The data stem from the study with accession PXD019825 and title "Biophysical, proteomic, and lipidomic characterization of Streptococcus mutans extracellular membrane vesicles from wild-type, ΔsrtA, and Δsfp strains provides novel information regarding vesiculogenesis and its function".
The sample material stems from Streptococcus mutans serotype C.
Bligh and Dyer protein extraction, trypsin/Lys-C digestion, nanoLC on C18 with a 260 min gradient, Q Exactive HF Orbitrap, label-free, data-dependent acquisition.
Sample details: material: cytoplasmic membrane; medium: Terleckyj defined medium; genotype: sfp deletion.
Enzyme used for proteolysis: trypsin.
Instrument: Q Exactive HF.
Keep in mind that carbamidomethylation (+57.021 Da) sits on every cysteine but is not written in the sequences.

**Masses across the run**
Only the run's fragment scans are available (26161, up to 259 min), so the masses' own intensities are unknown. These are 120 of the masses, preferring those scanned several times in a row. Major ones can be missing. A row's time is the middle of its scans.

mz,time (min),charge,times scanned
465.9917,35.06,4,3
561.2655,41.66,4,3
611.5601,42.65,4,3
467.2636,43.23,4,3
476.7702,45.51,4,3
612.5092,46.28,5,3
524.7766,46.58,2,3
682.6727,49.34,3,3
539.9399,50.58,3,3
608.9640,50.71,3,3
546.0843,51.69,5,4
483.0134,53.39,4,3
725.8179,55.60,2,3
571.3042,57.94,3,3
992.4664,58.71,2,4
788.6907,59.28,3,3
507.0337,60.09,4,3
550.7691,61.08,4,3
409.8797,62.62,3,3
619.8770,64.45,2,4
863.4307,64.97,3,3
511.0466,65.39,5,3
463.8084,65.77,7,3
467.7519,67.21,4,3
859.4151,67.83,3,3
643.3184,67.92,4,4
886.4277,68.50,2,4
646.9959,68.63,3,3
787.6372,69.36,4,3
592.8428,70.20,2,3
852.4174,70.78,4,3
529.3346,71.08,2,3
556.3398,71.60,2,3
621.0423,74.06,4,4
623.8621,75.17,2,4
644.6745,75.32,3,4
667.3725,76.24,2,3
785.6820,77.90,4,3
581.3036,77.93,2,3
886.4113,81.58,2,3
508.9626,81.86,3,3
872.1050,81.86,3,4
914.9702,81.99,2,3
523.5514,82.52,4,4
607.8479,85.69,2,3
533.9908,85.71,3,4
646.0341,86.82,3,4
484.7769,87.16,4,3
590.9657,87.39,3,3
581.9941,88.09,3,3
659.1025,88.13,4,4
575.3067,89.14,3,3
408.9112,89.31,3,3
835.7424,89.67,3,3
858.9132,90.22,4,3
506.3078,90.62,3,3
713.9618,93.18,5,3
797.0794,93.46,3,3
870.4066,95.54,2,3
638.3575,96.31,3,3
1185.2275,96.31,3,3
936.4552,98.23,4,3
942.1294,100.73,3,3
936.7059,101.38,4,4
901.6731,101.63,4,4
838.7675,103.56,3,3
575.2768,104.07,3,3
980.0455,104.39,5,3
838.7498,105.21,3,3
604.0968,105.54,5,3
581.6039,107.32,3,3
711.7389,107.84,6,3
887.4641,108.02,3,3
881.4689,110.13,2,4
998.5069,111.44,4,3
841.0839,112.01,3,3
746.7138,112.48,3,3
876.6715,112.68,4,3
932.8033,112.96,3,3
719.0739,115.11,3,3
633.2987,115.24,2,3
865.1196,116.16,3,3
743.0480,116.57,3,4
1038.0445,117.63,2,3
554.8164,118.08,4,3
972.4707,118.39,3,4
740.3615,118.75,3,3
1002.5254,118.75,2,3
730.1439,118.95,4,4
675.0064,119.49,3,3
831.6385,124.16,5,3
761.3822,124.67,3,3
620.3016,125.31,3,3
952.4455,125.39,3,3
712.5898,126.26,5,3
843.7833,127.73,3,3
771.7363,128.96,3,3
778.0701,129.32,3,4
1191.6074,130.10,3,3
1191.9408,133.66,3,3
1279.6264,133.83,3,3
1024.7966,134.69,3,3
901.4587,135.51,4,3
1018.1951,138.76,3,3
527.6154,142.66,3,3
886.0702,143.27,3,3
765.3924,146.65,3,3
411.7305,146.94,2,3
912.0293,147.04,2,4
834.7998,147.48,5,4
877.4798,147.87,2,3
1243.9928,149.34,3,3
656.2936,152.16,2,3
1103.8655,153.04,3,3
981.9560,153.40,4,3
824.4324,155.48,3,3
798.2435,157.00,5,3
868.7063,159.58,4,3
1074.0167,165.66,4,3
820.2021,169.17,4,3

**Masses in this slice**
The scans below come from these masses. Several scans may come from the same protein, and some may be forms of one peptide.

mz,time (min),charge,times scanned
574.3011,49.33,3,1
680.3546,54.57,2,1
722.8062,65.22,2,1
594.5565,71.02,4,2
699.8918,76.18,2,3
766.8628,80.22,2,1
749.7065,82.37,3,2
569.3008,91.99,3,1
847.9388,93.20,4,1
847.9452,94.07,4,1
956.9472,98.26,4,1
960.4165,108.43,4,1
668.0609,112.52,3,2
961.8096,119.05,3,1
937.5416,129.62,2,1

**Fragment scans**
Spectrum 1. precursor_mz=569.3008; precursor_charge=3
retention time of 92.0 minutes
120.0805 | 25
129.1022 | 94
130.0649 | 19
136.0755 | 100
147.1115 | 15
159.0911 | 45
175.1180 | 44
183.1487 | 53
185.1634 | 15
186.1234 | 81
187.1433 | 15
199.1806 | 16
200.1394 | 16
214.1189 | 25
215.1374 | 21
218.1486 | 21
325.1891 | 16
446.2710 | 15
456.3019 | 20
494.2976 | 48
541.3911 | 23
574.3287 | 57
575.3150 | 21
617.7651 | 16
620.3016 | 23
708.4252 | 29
Peak identities:
- y1 +K, 147.1115
- y2 +A, 218.1486
- y4 +YL, 494.2976
- y6 +TI, 708.4252
- b2 +NV, 214.1189
- y1-H2O, 129.1022
- y2-H2O, 200.1394
- a2, 186.1234
- int IT-CO, 187.1433
- int IT, 215.1374
- immonium Y, 136.0755
- immonium W, 159.0911
Hits: {"NVWDNQQITIYLAK": "highly likely"}

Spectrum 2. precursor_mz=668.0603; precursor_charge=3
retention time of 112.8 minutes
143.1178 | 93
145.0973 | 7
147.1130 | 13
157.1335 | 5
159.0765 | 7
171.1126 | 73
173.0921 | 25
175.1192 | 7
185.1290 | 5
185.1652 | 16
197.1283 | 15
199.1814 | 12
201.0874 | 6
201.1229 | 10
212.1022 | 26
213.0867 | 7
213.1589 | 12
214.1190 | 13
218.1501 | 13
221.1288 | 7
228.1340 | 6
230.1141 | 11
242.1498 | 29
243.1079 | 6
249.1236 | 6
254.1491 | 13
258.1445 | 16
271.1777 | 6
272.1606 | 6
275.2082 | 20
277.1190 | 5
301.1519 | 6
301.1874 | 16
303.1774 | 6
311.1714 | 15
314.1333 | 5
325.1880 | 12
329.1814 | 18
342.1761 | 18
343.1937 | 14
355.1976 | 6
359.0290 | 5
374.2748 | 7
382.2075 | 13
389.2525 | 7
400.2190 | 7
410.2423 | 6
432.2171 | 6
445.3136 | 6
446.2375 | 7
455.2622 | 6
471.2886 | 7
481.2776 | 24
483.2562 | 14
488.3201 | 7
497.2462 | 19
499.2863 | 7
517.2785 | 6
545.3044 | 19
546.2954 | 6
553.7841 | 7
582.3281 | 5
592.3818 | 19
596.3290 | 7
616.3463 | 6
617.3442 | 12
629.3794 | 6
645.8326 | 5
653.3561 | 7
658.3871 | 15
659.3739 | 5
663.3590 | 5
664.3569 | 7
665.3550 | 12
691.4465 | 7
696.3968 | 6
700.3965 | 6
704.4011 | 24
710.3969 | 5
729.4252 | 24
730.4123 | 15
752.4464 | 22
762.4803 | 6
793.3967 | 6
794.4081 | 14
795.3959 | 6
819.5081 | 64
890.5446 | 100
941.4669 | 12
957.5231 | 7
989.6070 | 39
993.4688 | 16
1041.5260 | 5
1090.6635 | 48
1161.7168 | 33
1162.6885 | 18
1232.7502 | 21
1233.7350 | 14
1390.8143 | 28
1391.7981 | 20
Peak identities:
- y1 +K, 147.1130
- y2 +K, 275.2082
- y3 +V, 374.2748
- y4 +A, 445.3136
- y5 +F, 592.3818
- y6 +V, 691.4465
- y7 +A, 762.4803
- y8 +G, 819.5081
- y9 +A, 890.5446
- y10 +V, 989.6070
- y11 +T, 1090.6635
- y13 +AA, 1232.7502
- y15 +GT, 1390.8143
- y16^2 +I, 752.4464
- b2 +GL, 171.1126
- b3 +A, 242.1498
- b4 +T, 343.1937
- b5 +G, 400.2190
- b6 +V, 499.2863
- y14-H2O^2, 658.3871
- b4-H2O, 325.1880
- b5-H2O, 382.2075
- b6-H2O, 481.2776
- a2, 143.1178
- a6, 471.2886
- int AT-CO, 145.0973
- int LA-CO, 157.1335
- int TG, 159.0765
- int AT, 173.0921
- int LA, 185.1290
- int TV, 201.1229
- int ATG-H2O, 212.1022
- int VAG, 228.1340
- int ATG, 230.1141
- int IGT-H2O, 254.1491
- int TGV, 258.1445
- int IGT, 272.1606
- int GTAA, 301.1519
- int ATGV, 329.1814
Hits: {"GLATGVIGTAATVAGAVFAVKK": "almost certain"}
Apparently also in the isolation window: VLADFAEATQDIAIIEQR, charge 3, m/z 668.35; its peaks: y1 175.1192, b2 213.1589, y2 303.1774, y3 432.2171, y4 545.3044, b5 546.2954, y6 729.4252

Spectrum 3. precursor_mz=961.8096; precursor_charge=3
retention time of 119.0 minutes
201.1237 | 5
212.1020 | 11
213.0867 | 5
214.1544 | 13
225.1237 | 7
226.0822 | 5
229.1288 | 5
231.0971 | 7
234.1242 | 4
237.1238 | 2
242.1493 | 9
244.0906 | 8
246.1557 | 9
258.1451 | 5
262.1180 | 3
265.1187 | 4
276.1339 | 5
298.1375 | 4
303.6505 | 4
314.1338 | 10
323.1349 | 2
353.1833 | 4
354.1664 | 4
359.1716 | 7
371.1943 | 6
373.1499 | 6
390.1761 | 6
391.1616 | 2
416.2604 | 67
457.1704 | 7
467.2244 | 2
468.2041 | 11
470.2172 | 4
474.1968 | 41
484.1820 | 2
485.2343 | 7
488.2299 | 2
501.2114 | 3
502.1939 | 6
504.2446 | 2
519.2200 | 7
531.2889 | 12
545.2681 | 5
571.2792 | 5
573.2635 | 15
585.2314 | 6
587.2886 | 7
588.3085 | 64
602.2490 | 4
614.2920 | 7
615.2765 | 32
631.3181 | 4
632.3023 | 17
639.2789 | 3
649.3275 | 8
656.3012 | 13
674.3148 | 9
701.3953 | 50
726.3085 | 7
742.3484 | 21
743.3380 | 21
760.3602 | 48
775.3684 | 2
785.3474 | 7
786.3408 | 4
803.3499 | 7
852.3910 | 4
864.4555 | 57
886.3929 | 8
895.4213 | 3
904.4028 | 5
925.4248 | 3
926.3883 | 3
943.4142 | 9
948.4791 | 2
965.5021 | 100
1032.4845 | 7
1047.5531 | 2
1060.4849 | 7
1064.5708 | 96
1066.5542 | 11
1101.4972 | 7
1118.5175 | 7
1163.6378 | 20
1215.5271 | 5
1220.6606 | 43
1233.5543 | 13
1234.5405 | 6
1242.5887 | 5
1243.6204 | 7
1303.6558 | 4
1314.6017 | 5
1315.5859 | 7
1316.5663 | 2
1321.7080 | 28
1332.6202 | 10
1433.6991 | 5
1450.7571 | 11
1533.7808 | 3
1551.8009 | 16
Peak identities:
- y2 +AR, 246.1557
- y4 +GI, 416.2604
- y5 +D, 531.2889
- y6 +G, 588.3085
- y7 +I, 701.3953
- y8 +Y, 864.4555
- y9 +T, 965.5021
- y10 +V, 1064.5708
- y11 +V, 1163.6378
- y12 +G, 1220.6606
- y13 +T, 1321.7080
- y14 +E, 1450.7571
- y15 +T, 1551.8009
- b2 +QI, 242.1493
- b3 +E, 371.1943
- b4 +N, 485.2343
- b5 +F, 632.3023
- b6 +Q, 760.3602
- b9 +PNF, 1118.5175
- b10 +D, 1233.5543
- b11 +V, 1332.6202
- y2-NH3, 229.1288
- y6-NH3, 571.2792
- y9-NH3, 948.4791
- y10-NH3, 1047.5531
- y15-H2O, 1533.7808
- b2-NH3, 225.1237
- b3-H2O, 353.1833
- b3-NH3, 354.1664
- b4-H2O, 467.2244
- b4-NH3, 468.2041
- b5-H2O, 614.2920
- b5-NH3, 615.2765
- b6-H2O, 742.3484
- b6-NH3, 743.3380
- b9-NH3, 1101.4972
- b11-H2O, 1314.6017
- b11-NH3, 1315.5859
- a2, 214.1544
- int VT, 201.1237
- int PN, 212.1020
- int TE-H2O, 213.0867
- int EN-H2O, 226.0822
- int TE, 231.0971
- int NF-CO, 234.1242
- int TY-CO, 237.1238
- int EN, 244.0906
- int TGV, 258.1451
- int NF, 262.1180
- int TY, 265.1187
- int FQ, 276.1339
- int PNF, 359.1716
- int ENF-H2O, 373.1499
- int NFQ, 390.1761
- int ENF, 391.1616
- int PNFD, 474.1968
- int IENF, 504.2446
- int ENFQ, 519.2200
- int PNFDV, 573.2635
- int PNFDVT, 674.3148
Hits: {"QIENFQPNFDVTETGVVTYIGDGIAR": "almost certain"}

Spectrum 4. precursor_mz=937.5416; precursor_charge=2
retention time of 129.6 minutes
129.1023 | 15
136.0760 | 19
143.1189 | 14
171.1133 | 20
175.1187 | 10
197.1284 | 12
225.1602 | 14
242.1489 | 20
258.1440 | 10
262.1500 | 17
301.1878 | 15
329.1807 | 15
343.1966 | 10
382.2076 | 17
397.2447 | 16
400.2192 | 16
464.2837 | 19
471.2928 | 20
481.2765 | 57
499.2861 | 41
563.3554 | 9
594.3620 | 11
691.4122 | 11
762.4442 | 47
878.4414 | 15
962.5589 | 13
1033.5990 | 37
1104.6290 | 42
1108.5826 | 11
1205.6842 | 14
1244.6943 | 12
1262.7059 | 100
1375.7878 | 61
Compared with scan 2, the neutral mass is about 128.09 Da lighter. Shared peaks include that scan's b2, b3, b4, b5 and b6. Shifted by that mass: scan 2's y5 to 464.2837 (y4 here), y6 to 563.3554 (y5 here), y8 to 691.4122 (y7 here), y9 to 762.4442 (y8 here), y11 to 962.5589 (y10 here).
Peak identities:
- y4, 464.2837
- y5 +V, 563.3554
- y7 +GA, 691.4122
- y8 +A, 762.4442
- y10 +TV, 962.5589
- y11 +A, 1033.5990
- y12 +A, 1104.6290
- y13 +T, 1205.6842
- y14 +G, 1262.7059
- y15 +I, 1375.7878
- b2 +GL, 171.1133
- b3 +A, 242.1489
- b4 +T, 343.1966
- b5 +G, 400.2192
- b6 +V, 499.2861
- y1-H2O, 129.1023
- y14-H2O, 1244.6943
- b5-H2O, 382.2076
- b6-H2O, 481.2765
- b7-H2O, 594.3620
- a2, 143.1189
- a6, 471.2928
- int TGV, 258.1440
- int ATGV, 329.1807
Hits: {"GLATGVIGTAATVAGAVFAVK": "almost certain"}

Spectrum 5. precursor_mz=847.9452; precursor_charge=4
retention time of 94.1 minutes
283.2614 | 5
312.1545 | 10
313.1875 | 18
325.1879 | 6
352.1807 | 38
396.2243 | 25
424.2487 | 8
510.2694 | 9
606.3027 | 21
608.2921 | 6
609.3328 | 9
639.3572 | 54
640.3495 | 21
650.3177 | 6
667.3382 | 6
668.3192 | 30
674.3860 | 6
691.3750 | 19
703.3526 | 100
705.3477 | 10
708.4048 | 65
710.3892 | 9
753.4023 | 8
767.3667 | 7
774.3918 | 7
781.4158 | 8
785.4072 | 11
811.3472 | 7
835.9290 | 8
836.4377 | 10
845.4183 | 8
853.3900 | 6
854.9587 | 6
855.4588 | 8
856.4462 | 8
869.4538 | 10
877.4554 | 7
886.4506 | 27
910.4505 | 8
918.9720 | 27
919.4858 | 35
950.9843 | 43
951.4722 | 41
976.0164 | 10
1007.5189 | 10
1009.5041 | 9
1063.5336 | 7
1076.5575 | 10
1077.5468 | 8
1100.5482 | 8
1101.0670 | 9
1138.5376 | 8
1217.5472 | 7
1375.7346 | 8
Peak identities:
- y5, 606.3027
- y6 +P, 703.3526
- y6^2, 352.1807
- y7 +A, 774.3918
- y8 +A, 845.4183
- y15^2, 785.4072
- y16^2 +T, 835.9290
- y17^2 +T, 886.4506
- y18^2 +E, 950.9843
- y19^2 +I, 1007.5189
- y21^2 +GE, 1100.5482
- b3 +VVN, 313.1875
- b7, 708.4048
- b11, 1076.5575
- b14 +LGE, 1375.7346
- y6-CH4SO, 639.3572
- y7-CH4SO, 710.3892
- y17-H2O^2, 877.4554
- y18-CH4SO^2, 918.9720
- y20-NH3^2, 1063.5336
- b7-NH3, 691.3750
- int PVD, 312.1545
- int NPL, 325.1879
- int PLGQ, 396.2243
- y16^2 13C, 836.4377
Hits: {"VVNPLGQPVDGLGEIETTATRPVEAAAPGVM[+15.9949]QR": "highly likely"}

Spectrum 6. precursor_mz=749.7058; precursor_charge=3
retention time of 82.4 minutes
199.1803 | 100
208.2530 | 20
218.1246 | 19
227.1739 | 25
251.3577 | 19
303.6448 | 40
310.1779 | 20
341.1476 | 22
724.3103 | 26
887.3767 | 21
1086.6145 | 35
Peak identities:
- y2 +YK, 310.1779
- y6, 724.3103
- y7 +Y, 887.3767
- b2 +LL, 227.1739
- a2, 199.1803
Hits: {"LLETQLEYIEKYPDSDYK": "about even"}

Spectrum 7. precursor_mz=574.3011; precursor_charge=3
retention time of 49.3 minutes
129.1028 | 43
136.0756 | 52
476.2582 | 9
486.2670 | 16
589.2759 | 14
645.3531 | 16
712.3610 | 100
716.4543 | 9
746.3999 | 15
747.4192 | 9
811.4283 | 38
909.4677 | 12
Peak identities:
- y6, 645.3531
- y7 +T, 746.3999
- y8 +Y, 909.4677
- b4, 486.2670
- b6 +PE, 712.3610
- b7 +V, 811.4283
- y1-H2O, 129.1028
- immonium Y, 136.0756
Hits: {"REVTPEVYTAIQDAK as its M+1 isotope": "highly likely"}

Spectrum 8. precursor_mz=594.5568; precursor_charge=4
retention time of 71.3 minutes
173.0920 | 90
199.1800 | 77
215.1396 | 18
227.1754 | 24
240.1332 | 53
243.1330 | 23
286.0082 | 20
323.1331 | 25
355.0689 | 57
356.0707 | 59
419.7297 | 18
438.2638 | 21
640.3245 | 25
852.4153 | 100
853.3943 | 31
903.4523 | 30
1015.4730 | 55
Peak identities:
- y3 +YKK, 438.2638
- y5 +SD, 640.3245
- y7 +PD, 852.4153
- y8 +Y, 1015.4730
- b2 +LL, 227.1754
- b15-NH3^2, 903.4523
- a2, 199.1800
- int LE-CO, 215.1396
- int LE, 243.1330
Hits: {"LLETQLEYIEKYPDSDYKK": "highly likely"}

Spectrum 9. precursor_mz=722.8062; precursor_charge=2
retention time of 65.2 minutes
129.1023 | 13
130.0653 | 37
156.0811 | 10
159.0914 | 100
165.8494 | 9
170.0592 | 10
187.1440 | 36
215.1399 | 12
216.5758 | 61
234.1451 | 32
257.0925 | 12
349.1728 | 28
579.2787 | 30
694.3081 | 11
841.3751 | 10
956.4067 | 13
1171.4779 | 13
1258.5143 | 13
Peak identities:
- y2 +SK, 234.1451
- y3 +D, 349.1728
- y5 +MV, 579.2787
- y6 +D, 694.3081
- y7 +F, 841.3751
- y8 +D, 956.4067
- y10 +NT, 1171.4779
- y11 +S, 1258.5143
- y1-H2O, 129.1023
- immonium W, 159.0914
Hits: {"WSNTDFDMVDSK": "almost certain"}

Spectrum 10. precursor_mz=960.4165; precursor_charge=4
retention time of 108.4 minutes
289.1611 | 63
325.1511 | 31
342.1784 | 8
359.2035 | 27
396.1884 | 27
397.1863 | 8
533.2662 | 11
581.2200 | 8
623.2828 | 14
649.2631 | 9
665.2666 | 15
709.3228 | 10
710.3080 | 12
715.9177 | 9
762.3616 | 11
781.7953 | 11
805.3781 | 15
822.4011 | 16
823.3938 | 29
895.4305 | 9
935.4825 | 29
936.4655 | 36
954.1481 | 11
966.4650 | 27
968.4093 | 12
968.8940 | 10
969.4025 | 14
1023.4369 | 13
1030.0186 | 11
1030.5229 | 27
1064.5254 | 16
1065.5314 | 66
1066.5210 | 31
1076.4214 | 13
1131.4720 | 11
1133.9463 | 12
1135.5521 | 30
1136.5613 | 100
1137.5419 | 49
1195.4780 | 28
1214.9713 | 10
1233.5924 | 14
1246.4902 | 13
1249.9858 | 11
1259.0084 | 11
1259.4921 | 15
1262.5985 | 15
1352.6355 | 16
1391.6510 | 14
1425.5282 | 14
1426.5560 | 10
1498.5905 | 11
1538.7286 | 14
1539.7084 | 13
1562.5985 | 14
Peak identities: no assignments
Hits: none found

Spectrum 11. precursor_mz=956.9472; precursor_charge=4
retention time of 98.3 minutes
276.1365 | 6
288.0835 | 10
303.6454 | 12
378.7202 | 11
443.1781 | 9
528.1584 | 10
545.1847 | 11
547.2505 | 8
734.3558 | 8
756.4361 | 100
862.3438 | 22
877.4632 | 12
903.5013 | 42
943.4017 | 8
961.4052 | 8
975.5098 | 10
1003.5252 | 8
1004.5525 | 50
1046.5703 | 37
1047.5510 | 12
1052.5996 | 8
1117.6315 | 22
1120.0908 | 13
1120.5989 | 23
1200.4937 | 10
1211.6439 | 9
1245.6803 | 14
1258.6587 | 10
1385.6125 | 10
Peak identities:
- y6, 756.4361
- y6^2, 378.7202
- y7 +F, 903.5013
- y8 +T, 1004.5525
- y9 +L, 1117.6315
- y10 +Q, 1245.6803
- y15^2, 877.4632
- y18^2 +PLQ, 1046.5703
- y19^2 +F, 1120.0908
- b3 +GDD, 288.0835
- b5 +QE, 545.1847
- b5-NH3, 528.1584
- y19^2 13C, 1120.5989
Hits: {"GDDQEFSEENCFQFPLQHSGNIQLTFPENIRK": "highly likely"}

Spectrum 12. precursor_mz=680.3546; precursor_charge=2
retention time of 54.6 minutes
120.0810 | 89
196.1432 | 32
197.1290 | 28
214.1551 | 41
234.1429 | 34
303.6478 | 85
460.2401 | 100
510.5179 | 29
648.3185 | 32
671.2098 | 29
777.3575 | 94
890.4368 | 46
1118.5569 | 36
Peak identities:
- y2 +SK, 234.1429
- y4 +PE, 460.2401
- y6 +TS, 648.3185
- y7 +E, 777.3575
- y8 +L, 890.4368
- y10 +DL, 1118.5569
- a2, 214.1551
Hits: {"QIDLLETSPESK": "almost certain"}

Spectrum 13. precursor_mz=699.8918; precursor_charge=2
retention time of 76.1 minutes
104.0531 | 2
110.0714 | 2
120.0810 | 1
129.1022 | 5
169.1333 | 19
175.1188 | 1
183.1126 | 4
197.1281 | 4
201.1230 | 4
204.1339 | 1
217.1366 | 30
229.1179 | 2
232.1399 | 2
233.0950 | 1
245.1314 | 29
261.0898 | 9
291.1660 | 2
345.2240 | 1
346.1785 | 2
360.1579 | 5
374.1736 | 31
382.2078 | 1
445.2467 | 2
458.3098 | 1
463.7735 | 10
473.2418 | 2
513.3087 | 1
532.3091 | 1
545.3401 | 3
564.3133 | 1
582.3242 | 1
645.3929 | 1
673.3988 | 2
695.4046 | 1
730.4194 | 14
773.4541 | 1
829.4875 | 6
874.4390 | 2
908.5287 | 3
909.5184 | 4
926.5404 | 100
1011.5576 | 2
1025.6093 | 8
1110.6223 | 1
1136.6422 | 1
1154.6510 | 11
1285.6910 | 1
Peak identities:
- y1 +R, 175.1188
- y2 +G, 232.1399
- y3 +I, 345.2240
- y4 +L, 458.3098
- y5 +S, 545.3401
- y6 +Q, 673.3988
- y7 +G, 730.4194
- y8 +V, 829.4875
- y9 +P, 926.5404
- y9^2, 463.7735
- y10 +V, 1025.6093
- y10^2, 513.3087
- y11 +E, 1154.6510
- y12 +M, 1285.6910
- b2 +IM, 245.1314
- b3 +E, 374.1736
- b4 +V, 473.2418
- y9-H2O, 908.5287
- y9-NH3, 909.5184
- y11-H2O, 1136.6422
- a2, 217.1366
- a3, 346.1785
- a4, 445.2467
- int VP-CO, 169.1333
- int SL-H2O, 183.1126
- int VP, 197.1281
- int SL, 201.1230
- int EV, 229.1179
- int ME-CO, 233.0950
- int ME, 261.0898
- int MEV, 360.1579
- int PVGQ, 382.2078
- int PVGQSL, 582.3242
- immonium M, 104.0531
Hits: {"IMEVPVGQSLIGR": "almost certain"}

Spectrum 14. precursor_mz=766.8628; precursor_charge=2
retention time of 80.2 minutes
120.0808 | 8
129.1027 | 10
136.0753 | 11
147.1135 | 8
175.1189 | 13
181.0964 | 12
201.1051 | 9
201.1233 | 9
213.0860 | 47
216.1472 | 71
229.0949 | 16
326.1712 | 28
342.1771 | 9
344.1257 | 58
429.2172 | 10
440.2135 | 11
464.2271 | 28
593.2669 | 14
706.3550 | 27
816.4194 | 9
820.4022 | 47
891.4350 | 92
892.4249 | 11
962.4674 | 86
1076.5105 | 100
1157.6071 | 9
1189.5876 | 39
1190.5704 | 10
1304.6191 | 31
Peak identities:
- y1 +R, 175.1189
- y4 +SAM, 464.2271
- y5 +E, 593.2669
- y6 +L, 706.3550
- y7 +N, 820.4022
- y8 +A, 891.4350
- y9 +A, 962.4674
- y10 +N, 1076.5105
- y11 +L, 1189.5876
- y12 +D, 1304.6191
- b3 +MPD, 344.1257
- a2, 201.1051
- int PD, 213.0860
- int PDL, 326.1712
- int PDLN, 440.2135
Hits: {"MPDLNAANLESAMR": "almost certain"}

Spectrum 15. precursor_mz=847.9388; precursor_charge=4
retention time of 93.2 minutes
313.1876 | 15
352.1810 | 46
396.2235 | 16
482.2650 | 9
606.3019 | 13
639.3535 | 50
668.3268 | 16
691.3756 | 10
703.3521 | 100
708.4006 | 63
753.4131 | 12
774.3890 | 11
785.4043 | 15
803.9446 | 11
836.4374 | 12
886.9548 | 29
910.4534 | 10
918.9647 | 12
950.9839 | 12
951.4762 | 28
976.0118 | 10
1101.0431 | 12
The same precursor as scan 5. Recurring here: scan 5's b3, b7, y5, y6, y6^2, y7, y15^2 and y18^2.
Peak identities:
- y5, 606.3019
- y6 +P, 703.3521
- y6^2, 352.1810
- y7 +A, 774.3890
- y15^2, 785.4043
- y18^2 +ETT, 950.9839
- b3 +VVN, 313.1876
- b7, 708.4006
- y6-CH4SO, 639.3535
- y15-CH4SO^2, 753.4131
- b7-NH3, 691.3756
- int PLGQ, 396.2235
Hits: {"VVNPLGQPVDGLGEIETTATRPVEAAAPGVM[+15.9949]QR": "about even"}

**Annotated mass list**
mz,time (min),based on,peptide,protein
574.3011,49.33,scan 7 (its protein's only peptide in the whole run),REVTPEVYTAIQDAK as its M+1 isotope,Sugar-phosphatase (Q8DV06) (rests on one peptide)
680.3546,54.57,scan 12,QIDLLETSPESK,Glycosyltransferase (A0AAX1K4J5)
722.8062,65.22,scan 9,WSNTDFDMVDSK,Glycosyltransferase (A0AAX1K4J5)
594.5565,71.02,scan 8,LLETQLEYIEKYPDSDYKK,Glycosyltransferase (A0AAX1K4J5)
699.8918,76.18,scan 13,IMEVPVGQSLIGR,atpA
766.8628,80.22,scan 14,MPDLNAANLESAMR,rplK
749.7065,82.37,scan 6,LLETQLEYIEKYPDSDYK (uncertain),"Glycosyltransferase (A0AAX1K4J5), if the peptide is right"
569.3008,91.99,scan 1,NVWDNQQITIYLAK,Glycosyltransferase (A0AAX1K4J5)
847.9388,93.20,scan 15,VVNPLGQPVDGLGEIETTATRPVEAAAPGVM[+15.9949]QR (uncertain),"atpA, if the peptide is right"
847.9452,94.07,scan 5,VVNPLGQPVDGLGEIETTATRPVEAAAPGVM[+15.9949]QR,atpA
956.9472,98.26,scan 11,GDDQEFSEENCFQFPLQHSGNIQLTFPENIRK,Glycosyltransferase (A0AAX1K4J5)
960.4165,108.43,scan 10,unlabelled,-
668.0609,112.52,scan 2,GLATGVIGTAATVAGAVFAVKK,DUF3042 family protein (A0AAX1K322)
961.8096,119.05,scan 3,QIENFQPNFDVTETGVVTYIGDGIAR,atpA
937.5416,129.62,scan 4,GLATGVIGTAATVAGAVFAVK,DUF3042 family protein (A0AAX1K322)

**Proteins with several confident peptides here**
- Scans 1, 8, 9, 11 and 12: 5 peptides of Glycosyltransferase (IGS65_003980, A0AAX1K4J5). These scans cover residues 106-129, 232-250 and 272-317 of its 465 residues. Scan 6 may belong here too.
- Scans 2 and 4: 2 peptides of DUF3042 family protein (IGS65_001280, A0AAX1K322). These scans cover residues 10-31 of its 58 residues.
- Scans 3, 5 and 13: 3 peptides of ATP synthase subunit alpha (atpA, P95787). These scans cover residues 15-40 and 94-139 of its 501 residues. Scan 15 may belong here too.